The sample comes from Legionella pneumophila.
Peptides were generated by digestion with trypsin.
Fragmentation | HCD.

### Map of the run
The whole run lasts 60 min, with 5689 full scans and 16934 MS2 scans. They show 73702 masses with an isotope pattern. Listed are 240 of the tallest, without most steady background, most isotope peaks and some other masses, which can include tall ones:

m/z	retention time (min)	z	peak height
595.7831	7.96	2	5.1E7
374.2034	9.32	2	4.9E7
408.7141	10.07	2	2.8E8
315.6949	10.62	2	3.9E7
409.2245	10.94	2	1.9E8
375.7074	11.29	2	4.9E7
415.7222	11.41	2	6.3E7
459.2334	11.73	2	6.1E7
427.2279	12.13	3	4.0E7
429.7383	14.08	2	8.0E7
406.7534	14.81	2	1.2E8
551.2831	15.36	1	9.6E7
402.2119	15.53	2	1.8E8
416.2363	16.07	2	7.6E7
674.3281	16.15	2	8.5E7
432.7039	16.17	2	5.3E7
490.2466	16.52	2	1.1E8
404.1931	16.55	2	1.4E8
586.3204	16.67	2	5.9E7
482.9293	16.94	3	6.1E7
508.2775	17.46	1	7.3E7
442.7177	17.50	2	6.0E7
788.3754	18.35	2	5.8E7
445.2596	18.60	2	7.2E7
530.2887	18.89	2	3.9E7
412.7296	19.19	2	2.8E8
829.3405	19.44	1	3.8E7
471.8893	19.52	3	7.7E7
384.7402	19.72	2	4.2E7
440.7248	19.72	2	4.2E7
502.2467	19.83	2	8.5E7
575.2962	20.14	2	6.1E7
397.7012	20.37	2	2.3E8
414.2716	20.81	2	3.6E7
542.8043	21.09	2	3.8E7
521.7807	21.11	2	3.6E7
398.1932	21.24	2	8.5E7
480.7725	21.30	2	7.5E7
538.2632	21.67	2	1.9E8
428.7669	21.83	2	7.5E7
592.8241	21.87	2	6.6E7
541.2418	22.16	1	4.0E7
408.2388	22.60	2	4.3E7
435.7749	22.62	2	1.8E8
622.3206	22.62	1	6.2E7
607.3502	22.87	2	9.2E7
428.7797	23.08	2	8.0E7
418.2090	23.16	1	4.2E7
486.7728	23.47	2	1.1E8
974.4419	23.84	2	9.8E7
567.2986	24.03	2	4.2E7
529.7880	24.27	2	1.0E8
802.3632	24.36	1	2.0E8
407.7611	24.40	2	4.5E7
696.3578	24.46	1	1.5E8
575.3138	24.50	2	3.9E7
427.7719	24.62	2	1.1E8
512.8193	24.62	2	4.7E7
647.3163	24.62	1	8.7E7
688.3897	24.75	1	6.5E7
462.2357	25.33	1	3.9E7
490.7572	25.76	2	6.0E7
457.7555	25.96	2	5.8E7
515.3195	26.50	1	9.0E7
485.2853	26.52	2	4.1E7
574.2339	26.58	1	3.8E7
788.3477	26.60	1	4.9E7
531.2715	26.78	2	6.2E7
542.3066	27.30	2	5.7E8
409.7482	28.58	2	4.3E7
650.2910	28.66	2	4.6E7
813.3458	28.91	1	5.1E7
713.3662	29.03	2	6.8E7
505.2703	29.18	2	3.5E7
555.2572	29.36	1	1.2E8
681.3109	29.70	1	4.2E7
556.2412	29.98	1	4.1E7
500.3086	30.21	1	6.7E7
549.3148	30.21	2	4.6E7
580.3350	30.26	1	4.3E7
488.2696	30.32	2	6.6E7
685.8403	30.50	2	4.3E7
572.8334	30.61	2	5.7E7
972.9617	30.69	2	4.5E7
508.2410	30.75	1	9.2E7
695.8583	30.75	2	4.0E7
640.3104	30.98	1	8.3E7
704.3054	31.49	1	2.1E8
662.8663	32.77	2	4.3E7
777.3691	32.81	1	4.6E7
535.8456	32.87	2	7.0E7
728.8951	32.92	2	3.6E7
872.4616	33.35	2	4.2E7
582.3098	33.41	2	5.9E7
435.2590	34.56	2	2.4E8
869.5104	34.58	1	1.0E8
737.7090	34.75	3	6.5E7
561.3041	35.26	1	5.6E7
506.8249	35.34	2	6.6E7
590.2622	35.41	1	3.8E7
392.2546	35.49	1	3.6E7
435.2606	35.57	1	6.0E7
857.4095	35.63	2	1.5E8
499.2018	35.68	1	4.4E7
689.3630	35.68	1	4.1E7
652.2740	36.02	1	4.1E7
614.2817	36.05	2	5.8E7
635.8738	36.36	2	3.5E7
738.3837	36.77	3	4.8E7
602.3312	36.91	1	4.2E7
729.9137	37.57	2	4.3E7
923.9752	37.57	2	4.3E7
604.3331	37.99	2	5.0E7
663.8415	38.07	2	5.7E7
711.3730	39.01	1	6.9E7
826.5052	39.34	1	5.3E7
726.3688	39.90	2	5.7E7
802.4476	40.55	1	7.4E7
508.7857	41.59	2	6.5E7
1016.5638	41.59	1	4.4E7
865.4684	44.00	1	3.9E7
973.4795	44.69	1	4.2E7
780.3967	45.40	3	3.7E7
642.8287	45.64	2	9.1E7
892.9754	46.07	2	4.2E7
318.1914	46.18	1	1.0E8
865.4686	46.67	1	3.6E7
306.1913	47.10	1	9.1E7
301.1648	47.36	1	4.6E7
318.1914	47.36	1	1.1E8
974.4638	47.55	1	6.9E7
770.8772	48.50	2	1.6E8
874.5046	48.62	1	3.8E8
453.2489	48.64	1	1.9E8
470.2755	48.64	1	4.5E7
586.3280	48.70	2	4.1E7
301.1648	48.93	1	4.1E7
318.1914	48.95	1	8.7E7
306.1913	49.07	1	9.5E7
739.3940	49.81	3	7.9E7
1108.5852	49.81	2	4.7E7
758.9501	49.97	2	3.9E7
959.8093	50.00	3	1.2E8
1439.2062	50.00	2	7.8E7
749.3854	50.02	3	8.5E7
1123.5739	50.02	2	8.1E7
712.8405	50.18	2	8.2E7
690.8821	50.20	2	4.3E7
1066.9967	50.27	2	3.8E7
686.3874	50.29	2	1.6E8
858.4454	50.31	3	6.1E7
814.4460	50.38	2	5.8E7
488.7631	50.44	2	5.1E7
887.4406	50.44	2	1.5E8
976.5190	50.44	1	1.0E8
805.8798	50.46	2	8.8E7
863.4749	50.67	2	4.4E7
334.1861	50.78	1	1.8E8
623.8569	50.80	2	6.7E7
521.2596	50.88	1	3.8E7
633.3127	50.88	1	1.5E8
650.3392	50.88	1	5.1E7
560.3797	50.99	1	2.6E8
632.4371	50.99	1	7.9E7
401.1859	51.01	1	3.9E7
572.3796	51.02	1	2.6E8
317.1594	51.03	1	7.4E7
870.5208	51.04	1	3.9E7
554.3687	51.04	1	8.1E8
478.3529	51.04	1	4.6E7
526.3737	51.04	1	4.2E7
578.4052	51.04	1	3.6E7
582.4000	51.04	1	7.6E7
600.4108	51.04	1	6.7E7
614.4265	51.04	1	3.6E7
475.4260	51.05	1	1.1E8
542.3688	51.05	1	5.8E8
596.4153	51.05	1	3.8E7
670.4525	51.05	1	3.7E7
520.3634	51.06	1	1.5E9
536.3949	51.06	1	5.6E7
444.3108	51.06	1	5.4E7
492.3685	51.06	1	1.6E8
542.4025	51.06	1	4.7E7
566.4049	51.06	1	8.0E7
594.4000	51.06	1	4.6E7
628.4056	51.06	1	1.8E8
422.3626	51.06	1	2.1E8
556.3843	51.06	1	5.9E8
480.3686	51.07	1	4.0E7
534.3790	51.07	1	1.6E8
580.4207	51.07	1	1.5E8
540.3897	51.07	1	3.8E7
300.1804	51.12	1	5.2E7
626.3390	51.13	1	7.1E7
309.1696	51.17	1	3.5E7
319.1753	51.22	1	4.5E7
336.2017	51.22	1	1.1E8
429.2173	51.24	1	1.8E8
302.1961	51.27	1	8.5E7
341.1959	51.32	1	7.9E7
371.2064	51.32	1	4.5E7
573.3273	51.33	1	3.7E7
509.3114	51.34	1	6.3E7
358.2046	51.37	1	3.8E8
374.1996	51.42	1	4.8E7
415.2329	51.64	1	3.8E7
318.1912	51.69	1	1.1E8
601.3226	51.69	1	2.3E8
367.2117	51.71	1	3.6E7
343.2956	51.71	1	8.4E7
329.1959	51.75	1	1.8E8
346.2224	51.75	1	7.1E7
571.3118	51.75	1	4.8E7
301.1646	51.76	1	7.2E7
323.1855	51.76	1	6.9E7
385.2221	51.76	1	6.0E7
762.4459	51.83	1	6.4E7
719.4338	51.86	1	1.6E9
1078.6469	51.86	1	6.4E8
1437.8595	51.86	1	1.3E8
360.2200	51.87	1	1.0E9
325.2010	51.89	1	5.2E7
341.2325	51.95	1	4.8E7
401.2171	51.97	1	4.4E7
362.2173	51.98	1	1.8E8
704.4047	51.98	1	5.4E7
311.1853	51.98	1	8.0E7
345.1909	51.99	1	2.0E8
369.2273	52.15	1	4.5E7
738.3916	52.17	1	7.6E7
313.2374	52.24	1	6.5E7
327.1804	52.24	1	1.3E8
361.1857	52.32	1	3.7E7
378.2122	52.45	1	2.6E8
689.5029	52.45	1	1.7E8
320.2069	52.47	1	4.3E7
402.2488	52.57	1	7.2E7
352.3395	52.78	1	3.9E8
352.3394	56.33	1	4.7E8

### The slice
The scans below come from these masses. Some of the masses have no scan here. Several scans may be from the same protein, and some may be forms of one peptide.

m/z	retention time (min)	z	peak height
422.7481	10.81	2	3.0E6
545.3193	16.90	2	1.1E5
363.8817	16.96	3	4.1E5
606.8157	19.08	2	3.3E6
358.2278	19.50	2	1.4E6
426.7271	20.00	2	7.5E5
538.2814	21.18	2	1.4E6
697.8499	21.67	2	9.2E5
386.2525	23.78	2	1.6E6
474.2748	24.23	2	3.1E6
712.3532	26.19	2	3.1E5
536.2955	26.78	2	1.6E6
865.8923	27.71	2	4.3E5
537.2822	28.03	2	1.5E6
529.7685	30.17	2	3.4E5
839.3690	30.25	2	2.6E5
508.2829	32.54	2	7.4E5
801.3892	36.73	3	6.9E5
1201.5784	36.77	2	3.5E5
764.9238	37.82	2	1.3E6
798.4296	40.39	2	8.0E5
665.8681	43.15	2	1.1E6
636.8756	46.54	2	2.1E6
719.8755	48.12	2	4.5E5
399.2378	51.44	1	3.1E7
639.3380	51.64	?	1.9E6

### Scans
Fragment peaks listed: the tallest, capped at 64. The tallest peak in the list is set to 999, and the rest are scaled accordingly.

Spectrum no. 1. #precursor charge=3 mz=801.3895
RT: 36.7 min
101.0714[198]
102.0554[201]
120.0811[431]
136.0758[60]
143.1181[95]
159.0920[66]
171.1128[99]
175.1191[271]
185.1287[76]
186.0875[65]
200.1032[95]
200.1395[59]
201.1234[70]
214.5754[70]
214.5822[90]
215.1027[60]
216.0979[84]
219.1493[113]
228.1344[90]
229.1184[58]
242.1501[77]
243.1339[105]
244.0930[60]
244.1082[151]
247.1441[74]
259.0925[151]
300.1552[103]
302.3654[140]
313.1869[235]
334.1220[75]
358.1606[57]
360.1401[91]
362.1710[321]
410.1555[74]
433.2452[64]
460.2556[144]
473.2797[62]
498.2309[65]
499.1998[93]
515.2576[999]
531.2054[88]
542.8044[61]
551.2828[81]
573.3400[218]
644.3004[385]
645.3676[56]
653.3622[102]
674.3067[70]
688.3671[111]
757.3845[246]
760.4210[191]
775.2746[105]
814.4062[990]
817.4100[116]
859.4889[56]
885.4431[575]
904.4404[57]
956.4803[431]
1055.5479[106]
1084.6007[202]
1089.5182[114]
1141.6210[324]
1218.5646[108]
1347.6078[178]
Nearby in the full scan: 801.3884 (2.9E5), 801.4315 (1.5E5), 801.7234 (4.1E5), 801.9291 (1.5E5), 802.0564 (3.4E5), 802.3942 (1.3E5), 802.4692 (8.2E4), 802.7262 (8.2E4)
First choice: IAQFLDESGQEEVAAGLEPQDR
Confidence: 99%
Annotated peaks: 101.0714: immonium Q | 102.0554: immonium E | 120.0811: immonium F | 143.1181: internal VA-28 | 171.1128: internal VA | 175.1191: y1 | 185.1287: b2 | 186.0875: internal GQ | 200.1032: internal AQ | 201.1234: internal LD-28 | 216.0979: internal QD-28 | 229.1184: internal LD | 242.1501: internal VAA | 243.1339: internal LE | 244.0930: internal QD | 259.0925: internal EE | 300.1552: internal EVA | 313.1869: b3 | 358.1606: internal LDE | 460.2556: b4 | 498.2309: y4-17 | 515.2576: y4 | 573.3400: b5 | 644.3004: y5 | 688.3671: b6 | 757.3845: y6 | 814.4062: y7 | 817.4100: b7 | 885.4431: y8 | 904.4404: b8 | 956.4803: y9 | 1055.5479: y10 | 1089.5182: b10 | 1218.5646: b11 | 1347.6078: b12

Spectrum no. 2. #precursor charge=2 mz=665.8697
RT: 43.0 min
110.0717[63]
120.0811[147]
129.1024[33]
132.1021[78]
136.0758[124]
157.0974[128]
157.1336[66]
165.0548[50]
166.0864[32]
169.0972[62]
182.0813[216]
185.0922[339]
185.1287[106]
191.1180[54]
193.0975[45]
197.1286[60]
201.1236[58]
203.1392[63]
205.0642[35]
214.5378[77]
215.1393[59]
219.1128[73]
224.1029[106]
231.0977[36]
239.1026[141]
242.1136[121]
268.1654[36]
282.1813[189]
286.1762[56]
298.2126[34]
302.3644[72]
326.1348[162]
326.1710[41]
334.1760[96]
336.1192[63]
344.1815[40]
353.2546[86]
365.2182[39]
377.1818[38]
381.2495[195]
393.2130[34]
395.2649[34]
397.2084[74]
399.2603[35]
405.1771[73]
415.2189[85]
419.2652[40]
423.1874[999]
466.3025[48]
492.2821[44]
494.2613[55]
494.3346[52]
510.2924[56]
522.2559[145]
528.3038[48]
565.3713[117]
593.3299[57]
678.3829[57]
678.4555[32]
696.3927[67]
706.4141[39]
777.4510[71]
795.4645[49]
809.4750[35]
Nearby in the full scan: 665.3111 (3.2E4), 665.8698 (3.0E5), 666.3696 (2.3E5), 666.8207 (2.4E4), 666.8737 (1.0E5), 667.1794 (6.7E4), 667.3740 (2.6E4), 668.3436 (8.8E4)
First choice: LALTEPALVPSGY
Confidence: 50%
Lower-ranked matches: LAITEPALVPSGY (50%)
I/L variants: identical fragment masses.
Annotated peaks (top candidate): 136.0758: immonium Y | 157.0974: internal PS-28 | 157.1336: a2 | 169.0972: internal PA | 182.0813: y1 | 185.0922: internal PS | 185.1287: b2 | 197.1286: internal VP | 215.1393: internal LT | 224.1029: internal PSG-18 | 231.0977: internal TE | 239.1026: y2 | 242.1136: internal PSG | 268.1654: internal ALT-18 | 282.1813: internal PAL | 286.1762: internal ALT | 298.2126: b3 | 326.1348: y3 | 326.1710: internal LTE-18 | 344.1815: internal LTE | 381.2495: b4-18 | 399.2603: b4 | 405.1771: y4-18 | 415.2189: internal ALTE | 423.1874: y4 | 510.2924: b5-18 | 522.2559: y5 | 528.3038: b5 | 678.3829: b7-18 | 696.3927: b7 | 809.4750: b8

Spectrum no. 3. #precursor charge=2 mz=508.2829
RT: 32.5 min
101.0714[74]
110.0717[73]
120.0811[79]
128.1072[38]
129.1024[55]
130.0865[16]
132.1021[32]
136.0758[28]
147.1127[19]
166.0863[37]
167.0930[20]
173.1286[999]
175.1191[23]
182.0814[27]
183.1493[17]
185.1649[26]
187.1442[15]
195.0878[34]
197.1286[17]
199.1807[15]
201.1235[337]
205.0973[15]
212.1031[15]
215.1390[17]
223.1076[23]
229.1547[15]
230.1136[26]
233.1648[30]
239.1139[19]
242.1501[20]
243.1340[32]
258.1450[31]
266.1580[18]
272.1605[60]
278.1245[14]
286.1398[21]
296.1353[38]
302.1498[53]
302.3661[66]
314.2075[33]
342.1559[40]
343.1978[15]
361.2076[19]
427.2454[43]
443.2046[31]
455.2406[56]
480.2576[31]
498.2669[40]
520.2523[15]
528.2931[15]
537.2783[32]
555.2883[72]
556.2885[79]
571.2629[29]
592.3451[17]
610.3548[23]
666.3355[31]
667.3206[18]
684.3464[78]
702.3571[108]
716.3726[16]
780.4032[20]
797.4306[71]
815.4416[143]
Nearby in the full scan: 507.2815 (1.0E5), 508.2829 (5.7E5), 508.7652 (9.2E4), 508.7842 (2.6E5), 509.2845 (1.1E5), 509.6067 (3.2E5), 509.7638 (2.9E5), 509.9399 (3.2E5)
First choice: TVLFGHTQL
Confidence: 99%
Annotated peaks: 101.0714: immonium Q | 110.0717: immonium H | 120.0811: immonium F | 132.1021: y1 | 167.0930: internal GH-28 | 173.1286: a2 | 195.0878: internal GH | 201.1235: b2 | 205.0973: internal FG | 212.1031: internal TQ-18 | 230.1136: internal TQ | 239.1139: internal HT | 242.1501: y2-18 | 243.1340: y2-17 | 278.1245: internal GHT-18 | 296.1353: internal GHT | 314.2075: b3 | 342.1559: internal FGH | 343.1978: y3-18 | 361.2076: y3 | 443.2046: internal FGHT | 455.2406: internal LFGH | 480.2576: y4-18 | 498.2669: y4 | 537.2783: y5-18 | 555.2883: y5 | 684.3464: y6-18 | 702.3571: y6 | 797.4306: y7-18 | 815.4416: y7

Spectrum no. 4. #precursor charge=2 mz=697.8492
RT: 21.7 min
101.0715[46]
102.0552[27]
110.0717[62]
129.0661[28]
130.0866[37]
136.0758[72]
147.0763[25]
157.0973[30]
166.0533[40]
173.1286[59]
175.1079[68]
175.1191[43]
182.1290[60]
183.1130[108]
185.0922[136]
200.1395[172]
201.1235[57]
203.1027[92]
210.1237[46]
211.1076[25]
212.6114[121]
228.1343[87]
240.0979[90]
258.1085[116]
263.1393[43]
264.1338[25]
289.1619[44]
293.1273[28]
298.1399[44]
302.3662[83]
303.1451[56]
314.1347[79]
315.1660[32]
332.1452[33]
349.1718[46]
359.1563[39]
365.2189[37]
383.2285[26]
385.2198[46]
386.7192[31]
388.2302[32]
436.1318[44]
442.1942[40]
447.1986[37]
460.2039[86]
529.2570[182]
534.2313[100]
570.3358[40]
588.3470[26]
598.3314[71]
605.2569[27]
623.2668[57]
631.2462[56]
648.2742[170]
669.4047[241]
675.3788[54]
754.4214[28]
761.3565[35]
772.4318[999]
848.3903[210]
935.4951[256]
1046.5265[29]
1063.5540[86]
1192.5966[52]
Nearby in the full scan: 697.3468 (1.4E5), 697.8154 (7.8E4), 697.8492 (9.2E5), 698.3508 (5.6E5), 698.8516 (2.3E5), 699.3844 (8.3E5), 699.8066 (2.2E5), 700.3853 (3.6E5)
First choice: TTEQYPSSLVNR
Confidence: 99%
Annotated peaks: 101.0715: immonium Q | 102.0552: immonium E | 136.0758: immonium Y | 173.1286: internal SL-28 | 175.1079: a2 | 175.1191: y1 | 183.1130: internal SL-18 | 185.0922: b2-18 | 201.1235: internal SL | 203.1027: b2 | 240.0979: internal EQ-18 | 258.1085: internal EQ | 289.1619: y2 | 314.1347: b3-18 | 332.1452: b3 | 359.1563: internal TEQ | 386.7192: y7(2+) | 388.2302: y3 | 442.1942: b4-18 | 460.2039: b4 | 570.3358: y5-18 | 588.3470: y5 | 605.2569: b5-18 | 623.2668: b5 | 675.3788: y6 | 754.4214: y7-18 | 772.4318: y7 | 935.4951: y8 | 1046.5265: y9-17 | 1063.5540: y9 | 1192.5966: y10

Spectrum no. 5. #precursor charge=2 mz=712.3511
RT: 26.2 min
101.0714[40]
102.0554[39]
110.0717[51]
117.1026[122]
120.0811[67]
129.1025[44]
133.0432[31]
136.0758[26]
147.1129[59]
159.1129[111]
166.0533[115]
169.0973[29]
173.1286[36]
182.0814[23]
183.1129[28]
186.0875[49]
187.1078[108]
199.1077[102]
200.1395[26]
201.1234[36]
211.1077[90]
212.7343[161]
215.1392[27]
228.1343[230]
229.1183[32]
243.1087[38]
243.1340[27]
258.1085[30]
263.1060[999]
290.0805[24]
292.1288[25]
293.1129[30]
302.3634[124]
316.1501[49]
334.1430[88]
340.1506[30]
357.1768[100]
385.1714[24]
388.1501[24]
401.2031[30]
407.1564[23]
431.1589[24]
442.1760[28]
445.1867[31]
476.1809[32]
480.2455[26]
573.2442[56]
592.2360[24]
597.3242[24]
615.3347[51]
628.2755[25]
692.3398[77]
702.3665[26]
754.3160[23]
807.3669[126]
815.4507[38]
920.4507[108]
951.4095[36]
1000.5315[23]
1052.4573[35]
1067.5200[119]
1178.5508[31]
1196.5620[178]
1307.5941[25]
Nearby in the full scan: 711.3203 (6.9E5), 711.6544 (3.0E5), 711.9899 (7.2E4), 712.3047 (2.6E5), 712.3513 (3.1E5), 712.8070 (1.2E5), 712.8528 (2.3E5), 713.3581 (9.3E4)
First choice: VQEFLDSC[+57.0215]QGIK
Confidence: 98%
Annotated peaks: 101.0714: immonium Q | 102.0554: immonium E | 120.0811: immonium F | 129.1025: y1-18 | 133.0432: immonium C(cam) | 147.1129: y1 | 200.1395: a2 | 211.1077: b2-17 | 228.1343: b2 | 316.1501: internal LDS | 340.1506: b3-17 | 357.1768: b3 | 476.1809: internal LDSC[+57.0215] | 692.3398: y6 | 807.3669: y7 | 920.4507: y8 | 1067.5200: y9 | 1178.5508: y10-18 | 1196.5620: y10 | 1307.5941: y11-17

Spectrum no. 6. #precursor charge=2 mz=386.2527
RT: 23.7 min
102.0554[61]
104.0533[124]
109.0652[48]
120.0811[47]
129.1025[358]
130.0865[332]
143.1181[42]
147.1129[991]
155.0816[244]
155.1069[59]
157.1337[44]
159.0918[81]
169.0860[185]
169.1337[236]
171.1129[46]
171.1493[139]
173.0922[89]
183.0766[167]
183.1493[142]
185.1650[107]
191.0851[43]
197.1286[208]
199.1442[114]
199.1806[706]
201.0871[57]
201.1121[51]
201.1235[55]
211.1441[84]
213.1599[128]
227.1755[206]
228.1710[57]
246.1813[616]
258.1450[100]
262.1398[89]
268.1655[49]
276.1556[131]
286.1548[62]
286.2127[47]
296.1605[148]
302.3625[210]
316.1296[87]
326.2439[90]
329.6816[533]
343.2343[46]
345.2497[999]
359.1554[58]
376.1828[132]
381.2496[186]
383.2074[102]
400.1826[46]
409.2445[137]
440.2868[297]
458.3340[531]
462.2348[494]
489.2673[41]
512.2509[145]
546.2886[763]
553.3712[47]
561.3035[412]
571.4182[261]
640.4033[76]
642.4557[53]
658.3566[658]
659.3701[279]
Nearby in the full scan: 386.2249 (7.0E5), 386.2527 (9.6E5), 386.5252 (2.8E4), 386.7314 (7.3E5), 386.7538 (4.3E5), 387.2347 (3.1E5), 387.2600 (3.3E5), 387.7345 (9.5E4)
First choice: EALIVVK
Confidence: 98%
Annotated peaks: 102.0554: a1 | 129.1025: y1-18 | 130.0865: y1-17 | 147.1129: y1 | 173.0922: a2 | 183.0766: b2-18 | 201.0871: b2 | 228.1710: y2-18 | 246.1813: y2 | 286.2127: y5(2+) | 296.1605: b3-18 | 326.2439: internal LIV | 345.2497: y3 | 409.2445: b4-18 | 458.3340: y4 | 571.4182: y5 | 642.4557: y6

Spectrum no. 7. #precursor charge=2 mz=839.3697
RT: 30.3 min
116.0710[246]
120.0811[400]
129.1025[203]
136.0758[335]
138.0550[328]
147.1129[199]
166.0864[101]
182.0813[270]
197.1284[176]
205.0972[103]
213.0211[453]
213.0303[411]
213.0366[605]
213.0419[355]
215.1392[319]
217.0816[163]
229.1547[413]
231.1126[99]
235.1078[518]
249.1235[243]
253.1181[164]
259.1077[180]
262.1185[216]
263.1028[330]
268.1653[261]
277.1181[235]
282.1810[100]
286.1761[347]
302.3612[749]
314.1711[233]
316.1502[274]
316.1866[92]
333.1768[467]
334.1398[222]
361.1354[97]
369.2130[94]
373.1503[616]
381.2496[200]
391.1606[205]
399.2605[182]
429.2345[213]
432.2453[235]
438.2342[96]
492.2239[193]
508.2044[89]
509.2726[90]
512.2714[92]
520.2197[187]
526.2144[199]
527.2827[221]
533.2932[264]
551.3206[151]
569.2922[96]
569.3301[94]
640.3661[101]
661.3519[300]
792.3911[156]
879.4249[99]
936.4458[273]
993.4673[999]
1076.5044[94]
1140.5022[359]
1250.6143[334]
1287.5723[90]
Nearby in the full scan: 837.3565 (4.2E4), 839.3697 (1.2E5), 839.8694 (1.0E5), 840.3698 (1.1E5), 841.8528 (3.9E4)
First choice: EFNFM[+15.9949]GGSMGATVGEK
Confidence: 99%
Annotated peaks: 120.0811: immonium F | 129.1025: y1-18 | 147.1129: y1 | 249.1235: a2 | 259.1077: b2-18 | 277.1181: b2 | 316.1502: y3-17 | 333.1768: y3 | 373.1503: b3-18 | 391.1606: b3 | 432.2453: y4 | 520.2197: b4-18 | 533.2932: y5 | 661.3519: y7 | 792.3911: y8 | 879.4249: y9 | 936.4458: y10 | 993.4673: y11 | 1076.5044: y12-64 | 1140.5022: y12 | 1287.5723: y13

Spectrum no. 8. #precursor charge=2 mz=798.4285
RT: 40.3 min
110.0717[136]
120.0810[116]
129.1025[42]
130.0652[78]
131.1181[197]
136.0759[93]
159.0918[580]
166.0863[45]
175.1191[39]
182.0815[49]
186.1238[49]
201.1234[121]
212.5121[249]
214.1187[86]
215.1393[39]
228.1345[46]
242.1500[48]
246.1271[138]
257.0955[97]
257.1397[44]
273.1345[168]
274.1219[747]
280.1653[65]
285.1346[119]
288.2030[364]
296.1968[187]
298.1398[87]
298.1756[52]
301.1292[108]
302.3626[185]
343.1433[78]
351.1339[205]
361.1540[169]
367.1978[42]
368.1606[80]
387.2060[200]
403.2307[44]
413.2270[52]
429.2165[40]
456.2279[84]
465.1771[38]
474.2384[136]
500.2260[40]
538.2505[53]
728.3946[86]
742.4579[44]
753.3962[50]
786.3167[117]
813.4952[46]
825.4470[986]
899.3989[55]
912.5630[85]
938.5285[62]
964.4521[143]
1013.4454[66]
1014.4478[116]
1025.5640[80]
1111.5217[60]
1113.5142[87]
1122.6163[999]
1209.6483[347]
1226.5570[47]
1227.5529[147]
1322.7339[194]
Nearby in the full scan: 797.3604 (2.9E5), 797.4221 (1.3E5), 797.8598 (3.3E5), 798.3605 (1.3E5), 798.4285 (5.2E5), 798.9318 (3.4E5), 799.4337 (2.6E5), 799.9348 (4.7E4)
First choice: LC[+57.0215]LSPSLPPVEDIR
Confidence: 99%
Annotated peaks: 175.1191: y1 | 201.1234: internal LS | 246.1271: a2 | 274.1219: b2 | 280.1653: internal LSP-18 | 288.2030: y2 | 298.1756: internal LSP | 343.1433: internal C[+57.0215]LS-18 | 361.1540: internal C[+57.0215]LS | 387.2060: b3 | 403.2307: y3 | 413.2270: y7(2+) | 456.2279: b4-18 | 474.2384: b4 | 538.2505: internal PPVED | 728.3946: y6 | 753.3962: b7-18 | 825.4470: y7 | 938.5285: y8 | 1025.5640: y9 | 1122.6163: y10 | 1209.6483: y11 | 1322.7339: y12

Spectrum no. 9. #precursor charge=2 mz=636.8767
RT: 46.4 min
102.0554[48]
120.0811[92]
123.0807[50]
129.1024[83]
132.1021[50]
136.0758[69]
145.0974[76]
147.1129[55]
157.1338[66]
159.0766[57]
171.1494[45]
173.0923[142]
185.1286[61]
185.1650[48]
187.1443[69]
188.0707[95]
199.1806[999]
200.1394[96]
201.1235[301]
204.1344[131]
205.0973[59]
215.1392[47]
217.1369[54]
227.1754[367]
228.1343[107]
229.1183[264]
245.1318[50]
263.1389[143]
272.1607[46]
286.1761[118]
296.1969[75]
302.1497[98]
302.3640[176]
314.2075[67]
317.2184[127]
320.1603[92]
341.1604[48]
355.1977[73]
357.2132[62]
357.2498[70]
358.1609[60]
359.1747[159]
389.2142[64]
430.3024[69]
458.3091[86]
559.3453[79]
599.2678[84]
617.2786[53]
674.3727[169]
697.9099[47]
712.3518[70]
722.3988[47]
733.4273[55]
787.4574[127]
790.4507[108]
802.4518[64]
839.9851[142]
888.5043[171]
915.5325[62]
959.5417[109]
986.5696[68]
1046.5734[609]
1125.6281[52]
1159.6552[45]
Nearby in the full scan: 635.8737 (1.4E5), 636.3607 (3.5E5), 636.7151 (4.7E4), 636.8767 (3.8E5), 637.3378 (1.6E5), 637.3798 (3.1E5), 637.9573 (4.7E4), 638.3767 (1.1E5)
First choice: LLSATIDEILGK
Confidence: 99%
Annotated peaks: 102.0554: immonium E | 129.1024: y1-18 | 145.0974: internal AT-28 | 147.1129: y1 | 159.0766: internal SA | 173.0923: internal AT | 187.1443: internal TI-28 | 199.1806: a2 | 201.1235: internal LS | 204.1344: y2 | 215.1392: internal TI | 227.1754: b2 | 229.1183: internal ID | 272.1607: internal LSA | 286.1761: internal ATI | 296.1969: b3-18 | 314.2075: b3 | 317.2184: y3 | 358.1609: internal IDE | 430.3024: y4 | 559.3453: y5 | 674.3727: y6 | 787.4574: y7 | 888.5043: y8 | 959.5417: y9 | 1046.5734: y10 | 1159.6552: y11

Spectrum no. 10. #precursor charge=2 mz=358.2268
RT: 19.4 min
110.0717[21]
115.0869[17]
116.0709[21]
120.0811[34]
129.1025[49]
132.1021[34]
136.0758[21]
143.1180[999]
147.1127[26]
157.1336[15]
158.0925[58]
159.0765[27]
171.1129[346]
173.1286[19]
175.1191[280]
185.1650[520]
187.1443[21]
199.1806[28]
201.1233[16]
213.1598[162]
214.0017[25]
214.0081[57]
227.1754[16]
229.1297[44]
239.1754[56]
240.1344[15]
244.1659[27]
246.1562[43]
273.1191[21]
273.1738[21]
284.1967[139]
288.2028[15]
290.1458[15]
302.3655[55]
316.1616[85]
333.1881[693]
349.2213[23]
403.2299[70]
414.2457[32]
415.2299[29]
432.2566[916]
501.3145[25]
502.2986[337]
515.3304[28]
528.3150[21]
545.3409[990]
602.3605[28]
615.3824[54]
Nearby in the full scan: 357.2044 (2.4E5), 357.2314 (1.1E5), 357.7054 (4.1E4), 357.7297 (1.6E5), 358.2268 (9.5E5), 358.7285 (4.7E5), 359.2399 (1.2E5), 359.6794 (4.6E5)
First choice: GLLVSAR
Confidence: 85%
Annotated peaks: 143.1180: a2 | 158.0925: y1-17 | 159.0765: internal SA | 171.1129: b2 | 175.1191: y1 | 185.1650: internal LV-28 | 199.1806: internal LL-28 | 213.1598: internal LV | 227.1754: internal LL | 229.1297: y2-17 | 246.1562: y2 | 273.1738: y5(2+) | 284.1967: b3 | 316.1616: y3-17 | 333.1881: y3 | 349.2213: p-18(2+) | 414.2457: y4-18 | 415.2299: y4-17 | 432.2566: y4 | 528.3150: y5-17 | 545.3409: y5

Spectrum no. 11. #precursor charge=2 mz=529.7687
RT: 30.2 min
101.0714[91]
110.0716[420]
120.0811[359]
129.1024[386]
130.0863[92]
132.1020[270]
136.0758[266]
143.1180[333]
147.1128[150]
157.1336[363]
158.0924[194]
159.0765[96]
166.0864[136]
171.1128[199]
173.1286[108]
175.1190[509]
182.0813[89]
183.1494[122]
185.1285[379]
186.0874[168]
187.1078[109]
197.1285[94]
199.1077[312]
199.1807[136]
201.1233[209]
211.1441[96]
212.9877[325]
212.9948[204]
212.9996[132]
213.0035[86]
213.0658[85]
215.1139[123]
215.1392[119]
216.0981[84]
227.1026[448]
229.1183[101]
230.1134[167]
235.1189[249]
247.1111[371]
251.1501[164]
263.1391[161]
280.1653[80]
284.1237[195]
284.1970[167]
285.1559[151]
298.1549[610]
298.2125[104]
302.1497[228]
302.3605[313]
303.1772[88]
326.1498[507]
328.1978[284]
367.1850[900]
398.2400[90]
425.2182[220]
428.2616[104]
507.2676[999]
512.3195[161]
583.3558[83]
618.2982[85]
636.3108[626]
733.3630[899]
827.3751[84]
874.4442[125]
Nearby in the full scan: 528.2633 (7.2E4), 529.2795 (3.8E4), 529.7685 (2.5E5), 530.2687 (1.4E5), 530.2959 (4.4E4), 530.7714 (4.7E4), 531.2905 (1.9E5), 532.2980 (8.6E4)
First choice: [-17.0265]-QTLPEGFQR
Confidence: 98%
Annotated peaks: 101.0714: immonium Q | 120.0811: immonium F | 158.0924: y1-17 | 175.1190: y1 | 284.1237: internal PEG | 303.1772: y2 | 367.1850: y6(2+) | 507.2676: y4 | 618.2982: y5-18 | 636.3108: y5 | 733.3630: y6

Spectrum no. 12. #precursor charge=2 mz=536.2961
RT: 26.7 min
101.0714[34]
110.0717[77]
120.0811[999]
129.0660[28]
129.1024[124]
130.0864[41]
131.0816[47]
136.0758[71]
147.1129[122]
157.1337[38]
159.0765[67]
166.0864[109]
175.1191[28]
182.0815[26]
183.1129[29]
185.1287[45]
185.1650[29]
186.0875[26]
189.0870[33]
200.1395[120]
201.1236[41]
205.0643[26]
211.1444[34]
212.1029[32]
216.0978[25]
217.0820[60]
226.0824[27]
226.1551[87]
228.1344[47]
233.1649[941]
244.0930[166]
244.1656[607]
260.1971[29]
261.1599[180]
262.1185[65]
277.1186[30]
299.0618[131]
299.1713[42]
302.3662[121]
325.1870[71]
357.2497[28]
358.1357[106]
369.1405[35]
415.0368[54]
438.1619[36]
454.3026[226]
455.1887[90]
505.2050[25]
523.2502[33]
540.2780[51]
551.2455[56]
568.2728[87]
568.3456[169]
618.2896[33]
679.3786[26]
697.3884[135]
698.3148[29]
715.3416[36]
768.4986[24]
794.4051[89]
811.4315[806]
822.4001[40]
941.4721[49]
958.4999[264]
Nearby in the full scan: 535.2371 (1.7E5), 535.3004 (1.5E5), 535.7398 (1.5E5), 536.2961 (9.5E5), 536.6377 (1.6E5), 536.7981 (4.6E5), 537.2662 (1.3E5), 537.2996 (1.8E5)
First choice: LFNENPLPK
Confidence: 99%
Annotated peaks: 120.0811: immonium F | 129.1024: y1-18 | 130.0864: y1-17 | 147.1129: y1 | 211.1444: internal PL | 212.1029: internal NP | 216.0978: internal NE-28 | 226.0824: internal NE-18 | 226.1551: y2-18 | 233.1649: a2 | 244.0930: internal NE | 244.1656: y2 | 261.1599: b2 | 262.1185: internal FN | 325.1870: internal NPL | 357.2497: y3 | 358.1357: internal NEN | 454.3026: y4 | 455.1887: internal NENP | 505.2050: internal FNEN | 568.3456: y5 | 618.2896: b5 | 679.3786: y6-18 | 697.3884: y6 | 698.3148: b6-17 | 715.3416: b6 | 794.4051: y7-17 | 811.4315: y7 | 941.4721: y8-17 | 958.4999: y8

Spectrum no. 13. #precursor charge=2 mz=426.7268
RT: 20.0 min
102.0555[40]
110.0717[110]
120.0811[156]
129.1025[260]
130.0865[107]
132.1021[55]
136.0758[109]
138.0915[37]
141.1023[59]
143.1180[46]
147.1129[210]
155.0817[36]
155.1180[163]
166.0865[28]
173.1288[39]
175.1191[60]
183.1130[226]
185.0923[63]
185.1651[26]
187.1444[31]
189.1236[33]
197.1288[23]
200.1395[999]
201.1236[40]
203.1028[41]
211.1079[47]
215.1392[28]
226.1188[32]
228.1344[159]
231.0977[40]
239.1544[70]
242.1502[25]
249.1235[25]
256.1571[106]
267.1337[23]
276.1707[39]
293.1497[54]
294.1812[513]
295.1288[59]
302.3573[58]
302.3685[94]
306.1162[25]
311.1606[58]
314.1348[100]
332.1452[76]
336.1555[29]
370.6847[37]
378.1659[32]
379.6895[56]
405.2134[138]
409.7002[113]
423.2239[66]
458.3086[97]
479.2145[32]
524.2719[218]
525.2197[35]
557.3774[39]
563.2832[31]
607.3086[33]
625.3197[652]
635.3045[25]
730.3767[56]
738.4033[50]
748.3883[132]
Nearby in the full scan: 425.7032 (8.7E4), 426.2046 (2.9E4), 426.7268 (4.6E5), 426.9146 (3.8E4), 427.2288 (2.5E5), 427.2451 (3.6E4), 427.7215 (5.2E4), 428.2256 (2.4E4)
First choice: NLTTEFK
Confidence: 99%
Annotated peaks: 102.0555: immonium E | 120.0811: immonium F | 129.1025: y1-18 | 130.0865: y1-17 | 147.1129: y1 | 185.0923: internal TT-18 | 187.1444: internal LT-28 | 197.1288: internal LT-18 | 200.1395: a2 | 203.1028: internal TT | 211.1079: b2-17 | 215.1392: internal LT | 228.1344: b2 | 231.0977: internal TE | 276.1707: y2-18 | 294.1812: y2 | 314.1348: internal TTE-18 | 332.1452: internal TTE | 378.1659: internal TEF | 405.2134: y3-18 | 423.2239: y3 | 479.2145: internal TTEF | 524.2719: y4 | 607.3086: y5-18 | 625.3197: y5 | 738.4033: y6

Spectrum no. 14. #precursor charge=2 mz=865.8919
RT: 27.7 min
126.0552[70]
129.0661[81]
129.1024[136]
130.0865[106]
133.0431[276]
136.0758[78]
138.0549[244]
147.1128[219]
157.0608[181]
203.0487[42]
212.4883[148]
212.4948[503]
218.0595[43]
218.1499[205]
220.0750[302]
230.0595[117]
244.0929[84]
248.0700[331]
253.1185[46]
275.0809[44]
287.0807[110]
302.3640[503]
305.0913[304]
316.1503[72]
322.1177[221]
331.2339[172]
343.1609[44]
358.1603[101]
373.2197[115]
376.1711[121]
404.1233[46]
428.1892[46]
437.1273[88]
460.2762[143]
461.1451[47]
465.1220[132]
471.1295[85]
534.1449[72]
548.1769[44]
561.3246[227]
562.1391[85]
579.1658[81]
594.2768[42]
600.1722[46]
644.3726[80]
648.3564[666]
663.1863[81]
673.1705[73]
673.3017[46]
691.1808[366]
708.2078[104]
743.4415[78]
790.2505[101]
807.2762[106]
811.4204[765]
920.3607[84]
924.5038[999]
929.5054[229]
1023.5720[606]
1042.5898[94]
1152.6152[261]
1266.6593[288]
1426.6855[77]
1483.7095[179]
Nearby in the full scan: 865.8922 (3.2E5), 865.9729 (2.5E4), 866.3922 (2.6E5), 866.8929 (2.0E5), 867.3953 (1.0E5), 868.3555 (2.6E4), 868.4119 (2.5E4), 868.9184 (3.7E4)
First choice: C[+57.0215]SGC[+57.0215]NEVLYSTELAK
Confidence: 99%
Annotated peaks: 129.1024: y1-18 | 130.0865: y1-17 | 133.0431: a1 | 136.0758: immonium Y | 147.1128: y1 | 218.0595: internal GC[+57.0215] | 218.1499: y2 | 220.0750: a2 | 230.0595: b2-18 | 244.0929: internal NE | 248.0700: b2 | 275.0809: internal C[+57.0215]N | 287.0807: b3-18 | 305.0913: b3 | 331.2339: y3 | 343.1609: internal NEV | 404.1233: internal C[+57.0215]NE | 437.1273: a4 | 460.2762: y4 | 461.1451: internal GC[+57.0215]NE | 465.1220: b4 | 561.3246: y5 | 562.1391: b5-17 | 579.1658: b5 | 648.3564: y6 | 691.1808: b6-17 | 708.2078: b6 | 790.2505: b7-17 | 807.2762: b7 | 811.4204: y7 | 920.3607: b8 | 924.5038: y8 | 1023.5720: y9 | 1152.6152: y10 | 1266.6593: y11 | 1426.6855: y12 | 1483.7095: y13

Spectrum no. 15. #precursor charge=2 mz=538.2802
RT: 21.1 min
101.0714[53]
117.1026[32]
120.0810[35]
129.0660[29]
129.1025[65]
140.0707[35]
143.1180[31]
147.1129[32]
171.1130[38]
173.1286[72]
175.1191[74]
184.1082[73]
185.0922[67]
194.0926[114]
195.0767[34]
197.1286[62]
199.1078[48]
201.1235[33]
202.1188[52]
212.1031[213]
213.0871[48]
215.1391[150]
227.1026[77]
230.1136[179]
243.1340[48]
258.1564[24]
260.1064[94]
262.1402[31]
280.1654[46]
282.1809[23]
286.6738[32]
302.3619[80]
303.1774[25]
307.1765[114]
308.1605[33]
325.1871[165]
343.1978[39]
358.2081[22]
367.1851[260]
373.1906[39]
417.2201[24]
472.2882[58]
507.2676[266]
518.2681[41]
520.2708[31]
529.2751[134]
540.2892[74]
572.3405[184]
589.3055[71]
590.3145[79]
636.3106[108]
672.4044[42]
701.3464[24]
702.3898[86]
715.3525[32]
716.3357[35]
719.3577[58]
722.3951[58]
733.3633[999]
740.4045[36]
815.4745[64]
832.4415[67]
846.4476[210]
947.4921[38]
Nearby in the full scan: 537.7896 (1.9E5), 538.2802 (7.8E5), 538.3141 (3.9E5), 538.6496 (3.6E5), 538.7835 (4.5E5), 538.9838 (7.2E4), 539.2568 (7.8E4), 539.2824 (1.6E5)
Relative to scan 11, the neutral mass is about 17.02 Da heavier. Recurring here: that scan's y1, y2, y4, y5, y6 and y6(2+).
First choice: QTLPEGFQR
Confidence: 99%
Annotated peaks: 101.0714: a1 | 120.0810: immonium F | 175.1191: y1 | 197.1286: internal TL-18 | 199.1078: internal PE-28 | 202.1188: a2 | 212.1031: b2-18 | 213.0871: b2-17 | 215.1391: internal TL | 227.1026: internal PE | 230.1136: b2 | 303.1774: y2 | 325.1871: b3-18 | 343.1978: b3 | 367.1851: y6(2+) | 507.2676: y4 | 529.2751: p-18(2+) | 636.3106: y5 | 715.3525: y6-18 | 716.3357: y6-17 | 733.3633: y6 | 846.4476: y7 | 947.4921: y8

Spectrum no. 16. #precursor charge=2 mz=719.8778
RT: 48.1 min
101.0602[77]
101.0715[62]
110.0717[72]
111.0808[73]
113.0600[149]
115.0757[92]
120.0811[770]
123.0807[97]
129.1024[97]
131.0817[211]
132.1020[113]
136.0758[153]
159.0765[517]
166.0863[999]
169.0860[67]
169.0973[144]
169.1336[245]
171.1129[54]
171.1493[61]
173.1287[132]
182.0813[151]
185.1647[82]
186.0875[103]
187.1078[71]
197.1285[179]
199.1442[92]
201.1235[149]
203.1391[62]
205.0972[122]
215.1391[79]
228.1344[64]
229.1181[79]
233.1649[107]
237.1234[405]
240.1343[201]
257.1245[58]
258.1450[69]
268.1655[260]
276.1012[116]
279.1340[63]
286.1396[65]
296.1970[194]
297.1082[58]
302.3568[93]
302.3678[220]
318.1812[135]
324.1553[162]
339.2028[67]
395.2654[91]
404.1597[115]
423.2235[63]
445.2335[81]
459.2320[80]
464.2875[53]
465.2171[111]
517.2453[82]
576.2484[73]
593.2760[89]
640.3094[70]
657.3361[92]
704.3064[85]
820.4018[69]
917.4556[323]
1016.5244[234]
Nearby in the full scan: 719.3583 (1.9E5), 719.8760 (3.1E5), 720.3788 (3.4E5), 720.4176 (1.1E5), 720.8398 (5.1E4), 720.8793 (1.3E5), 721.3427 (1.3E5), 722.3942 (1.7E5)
First choice: GFLM[+15.9949]QQPVVVSAF
Confidence: 99%
Annotated peaks: 101.0715: immonium Q | 120.0811: immonium F | 166.0863: y1 | 205.0972: b2 | 237.1234: y2 | 240.1343: internal VSA-18 | 258.1450: internal VSA | 296.1970: internal PVV | 318.1812: b3 | 324.1553: y3 | 395.2654: internal PVVV | 404.1597: internal M[+15.9949]QQ | 423.2235: y4 | 465.2171: b4 | 517.2453: internal LM[+15.9949]QQ | 576.2484: b5-17 | 593.2760: b5 | 657.3361: b6-64 | 704.3064: b6-17 | 917.4556: b8 | 1016.5244: b9

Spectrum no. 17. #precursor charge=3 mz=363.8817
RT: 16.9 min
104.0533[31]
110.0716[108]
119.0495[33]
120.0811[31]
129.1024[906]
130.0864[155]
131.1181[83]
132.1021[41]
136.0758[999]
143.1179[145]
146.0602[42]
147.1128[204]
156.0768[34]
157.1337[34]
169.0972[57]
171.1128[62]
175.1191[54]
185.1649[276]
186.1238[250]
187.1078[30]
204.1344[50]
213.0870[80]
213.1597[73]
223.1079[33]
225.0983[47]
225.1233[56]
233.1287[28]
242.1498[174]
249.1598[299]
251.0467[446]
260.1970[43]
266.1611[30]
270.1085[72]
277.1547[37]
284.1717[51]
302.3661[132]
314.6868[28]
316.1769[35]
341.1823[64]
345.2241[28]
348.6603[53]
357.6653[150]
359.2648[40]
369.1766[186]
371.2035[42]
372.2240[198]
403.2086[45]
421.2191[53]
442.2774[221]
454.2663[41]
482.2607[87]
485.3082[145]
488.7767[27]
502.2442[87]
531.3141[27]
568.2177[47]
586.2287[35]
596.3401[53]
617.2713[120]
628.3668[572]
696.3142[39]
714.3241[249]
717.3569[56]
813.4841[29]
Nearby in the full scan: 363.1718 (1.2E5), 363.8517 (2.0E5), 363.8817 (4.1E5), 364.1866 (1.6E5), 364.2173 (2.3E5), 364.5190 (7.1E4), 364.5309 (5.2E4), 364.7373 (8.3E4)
First choice: LYGKPGDVIK
Confidence: 99%
Annotated peaks: 129.1024: y1-18 | 130.0864: y1-17 | 136.0758: immonium Y | 147.1128: y1 | 249.1598: a2 | 260.1970: y2 | 266.1611: y5(2+) | 270.1085: internal PGD | 277.1547: b2 | 314.6868: y6(2+) | 359.2648: y3 | 369.1766: internal PGDV | 482.2607: internal PGDVI | 488.7767: y9(2+) | 531.3141: y5 | 628.3668: y6 | 813.4841: y8

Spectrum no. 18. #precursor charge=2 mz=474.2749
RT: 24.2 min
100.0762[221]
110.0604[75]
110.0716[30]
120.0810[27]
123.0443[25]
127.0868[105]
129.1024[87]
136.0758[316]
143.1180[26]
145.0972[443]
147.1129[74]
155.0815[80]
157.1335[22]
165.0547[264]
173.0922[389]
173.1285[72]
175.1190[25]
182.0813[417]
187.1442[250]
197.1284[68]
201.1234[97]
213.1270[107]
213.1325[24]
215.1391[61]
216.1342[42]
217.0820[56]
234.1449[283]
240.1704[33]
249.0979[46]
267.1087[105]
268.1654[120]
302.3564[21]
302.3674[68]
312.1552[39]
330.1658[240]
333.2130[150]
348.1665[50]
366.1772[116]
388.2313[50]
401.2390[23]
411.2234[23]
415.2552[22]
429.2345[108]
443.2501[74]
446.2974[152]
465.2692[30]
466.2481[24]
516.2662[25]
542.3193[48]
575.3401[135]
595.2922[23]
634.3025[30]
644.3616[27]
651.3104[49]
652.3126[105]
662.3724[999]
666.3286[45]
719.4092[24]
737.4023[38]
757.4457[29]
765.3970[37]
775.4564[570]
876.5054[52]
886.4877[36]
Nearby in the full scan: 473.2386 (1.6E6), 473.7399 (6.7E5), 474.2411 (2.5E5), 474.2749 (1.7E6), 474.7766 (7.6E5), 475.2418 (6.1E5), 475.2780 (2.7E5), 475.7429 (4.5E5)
First choice: ATISELVSK
Confidence: 99%
Annotated peaks: 129.1024: y1-18 | 145.0972: a2 | 147.1129: y1 | 155.0815: b2-18 | 173.0922: b2 | 173.1285: internal IS-28 | 201.1234: internal IS | 215.1391: y4-17(2+) | 216.1342: y2-18 | 217.0820: internal SE | 234.1449: y2 | 268.1654: b3-18 | 312.1552: internal ISE-18 | 330.1658: internal ISE | 333.2130: y3 | 388.2313: y7(2+) | 429.2345: internal SELV | 443.2501: internal ISEL | 446.2974: y4 | 465.2692: p-18(2+) | 575.3401: y5 | 644.3616: y6-18 | 662.3724: y6 | 757.4457: y7-18 | 775.4564: y7 | 876.5054: y8

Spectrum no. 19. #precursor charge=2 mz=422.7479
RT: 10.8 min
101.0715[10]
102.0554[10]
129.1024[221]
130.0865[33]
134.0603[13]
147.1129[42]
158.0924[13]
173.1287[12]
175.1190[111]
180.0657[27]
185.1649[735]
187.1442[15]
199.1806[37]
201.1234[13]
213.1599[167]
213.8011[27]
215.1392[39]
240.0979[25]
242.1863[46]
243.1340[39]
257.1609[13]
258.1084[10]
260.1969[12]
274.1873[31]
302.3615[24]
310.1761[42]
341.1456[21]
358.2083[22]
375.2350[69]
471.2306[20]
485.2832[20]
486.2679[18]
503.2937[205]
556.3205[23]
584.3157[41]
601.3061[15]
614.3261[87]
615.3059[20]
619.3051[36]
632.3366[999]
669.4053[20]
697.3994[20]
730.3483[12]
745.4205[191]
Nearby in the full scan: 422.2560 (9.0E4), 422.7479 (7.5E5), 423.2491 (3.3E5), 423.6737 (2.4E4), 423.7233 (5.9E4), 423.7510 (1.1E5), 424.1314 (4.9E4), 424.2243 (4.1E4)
First choice: VIEQTVR
Confidence: 99%
Annotated peaks: 101.0715: immonium Q | 102.0554: immonium E | 158.0924: y1-17 | 173.1287: internal TV-28 | 175.1190: y1 | 185.1649: a2 | 201.1234: internal TV | 213.1599: b2 | 215.1392: internal IE-28 | 240.0979: internal EQ-18 | 243.1340: internal IE | 257.1609: y2-17 | 258.1084: internal EQ | 274.1873: y2 | 358.2083: y3-17 | 375.2350: y3 | 485.2832: y4-18 | 486.2679: y4-17 | 503.2937: y4 | 614.3261: y5-18 | 615.3059: y5-17 | 632.3366: y5 | 745.4205: y6

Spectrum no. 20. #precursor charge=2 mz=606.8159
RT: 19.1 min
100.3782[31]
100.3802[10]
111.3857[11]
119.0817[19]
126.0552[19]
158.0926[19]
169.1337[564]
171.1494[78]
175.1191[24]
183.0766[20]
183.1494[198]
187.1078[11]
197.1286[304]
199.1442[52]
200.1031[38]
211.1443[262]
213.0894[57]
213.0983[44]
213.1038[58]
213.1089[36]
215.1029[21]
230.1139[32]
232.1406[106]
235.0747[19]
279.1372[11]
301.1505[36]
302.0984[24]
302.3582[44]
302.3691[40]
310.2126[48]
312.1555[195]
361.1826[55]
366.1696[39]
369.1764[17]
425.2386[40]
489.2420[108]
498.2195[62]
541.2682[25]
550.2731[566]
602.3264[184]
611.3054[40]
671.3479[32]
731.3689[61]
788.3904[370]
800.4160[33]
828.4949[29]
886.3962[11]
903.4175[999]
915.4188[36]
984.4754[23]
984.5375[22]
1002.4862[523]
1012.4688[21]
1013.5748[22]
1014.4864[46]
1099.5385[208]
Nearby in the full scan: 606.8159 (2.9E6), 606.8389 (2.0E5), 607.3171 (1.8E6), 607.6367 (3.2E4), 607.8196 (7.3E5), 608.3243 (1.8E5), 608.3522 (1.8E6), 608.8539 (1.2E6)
First choice: IPVDGEIQEGR
Confidence: 99%
Annotated peaks: 158.0926: y1-17 | 169.1337: internal PV-28 | 175.1191: y1 | 183.1494: a2 | 187.1078: internal VD-28 | 197.1286: internal PV | 211.1443: b2 | 215.1029: internal VD | 232.1406: y2 | 302.0984: internal DGE | 310.2126: b3 | 312.1555: internal PVD | 361.1826: y3 | 369.1764: internal PVDG | 425.2386: b4 | 489.2420: y4 | 498.2195: internal PVDGE | 541.2682: y10-18(2+) | 550.2731: y10(2+) | 602.3264: y5 | 611.3054: b6 | 731.3689: y6 | 788.3904: y7 | 886.3962: y8-17 | 903.4175: y8 | 984.4754: y9-18 | 1002.4862: y9 | 1099.5385: y10

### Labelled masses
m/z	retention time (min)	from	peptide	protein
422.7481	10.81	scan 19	VIEQTVR	accD
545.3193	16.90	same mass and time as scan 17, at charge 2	LYGKPGDVIK	odp2
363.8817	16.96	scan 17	LYGKPGDVIK	odp2
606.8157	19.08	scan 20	IPVDGEIQEGR	Copper-translocating P-type ATPase (A0AAN5PH97)
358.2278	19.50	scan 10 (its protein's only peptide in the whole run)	GLLVSAR	lpg1691 (rests on one peptide)
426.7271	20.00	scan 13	NLTTEFK	DotU family type IV/VI secretion system protein (A0A2S6F5V5)
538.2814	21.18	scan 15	QTLPEGFQR	accD
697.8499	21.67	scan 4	TTEQYPSSLVNR	DotU family type IV/VI secretion system protein (A0A2S6F5V5)
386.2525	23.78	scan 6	EALIVVK	accD
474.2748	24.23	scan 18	ATISELVSK	accD
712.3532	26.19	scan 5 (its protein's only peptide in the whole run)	VQEFLDSC[+57.0215]QGIK	leuS (rests on one peptide)
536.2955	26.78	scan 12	LFNENPLPK	DotU family type IV/VI secretion system protein (A0A2S6F5V5)
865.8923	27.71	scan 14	C[+57.0215]SGC[+57.0215]NEVLYSTELAK	accD
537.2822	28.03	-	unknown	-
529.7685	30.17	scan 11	[-17.0265]-QTLPEGFQR	accD
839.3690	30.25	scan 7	EFNFM[+15.9949]GGSMGATVGEK	accD
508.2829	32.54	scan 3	TVLFGHTQL	DotU family type IV/VI secretion system protein (A0A2S6F5V5)
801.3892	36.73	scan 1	IAQFLDESGQEEVAAGLEPQDR	accD
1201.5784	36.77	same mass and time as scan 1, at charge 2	IAQFLDESGQEEVAAGLEPQDR	accD
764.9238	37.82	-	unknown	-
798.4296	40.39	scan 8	LC[+57.0215]LSPSLPPVEDIR	DotU family type IV/VI secretion system protein (A0A2S6F5V5)
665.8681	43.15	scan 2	LALTEPALVPSGY (I or L uncertain)	DotU family type IV/VI secretion system protein (A0A2S6F5V5)
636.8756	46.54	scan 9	LLSATIDEILGK	DotU family type IV/VI secretion system protein (A0A2S6F5V5)
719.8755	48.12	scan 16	GFLM[+15.9949]QQPVVVSAF	accD
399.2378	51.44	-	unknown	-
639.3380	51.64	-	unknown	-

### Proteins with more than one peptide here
- Scans 1, 6, 7, 11, 14, 15, 16, 18 and 19: 8 peptides of Acetyl-coenzyme A carboxylase carboxyl transferase subunit beta (accD, Q5ZVU9). These scans cover residues 30-44, 64-85, 109-144, 235-250 and 271-279 of its 294 residues.
- Scans 2, 3, 4, 8, 9, 12 and 13: 7 peptides of DotU family type IV/VI secretion system protein (C3928_02970, A0A2S6F5V5). These scans cover residues 2-26, 55-68, 98-109, 116-122, 203-211 and 248-256 of its 261 residues.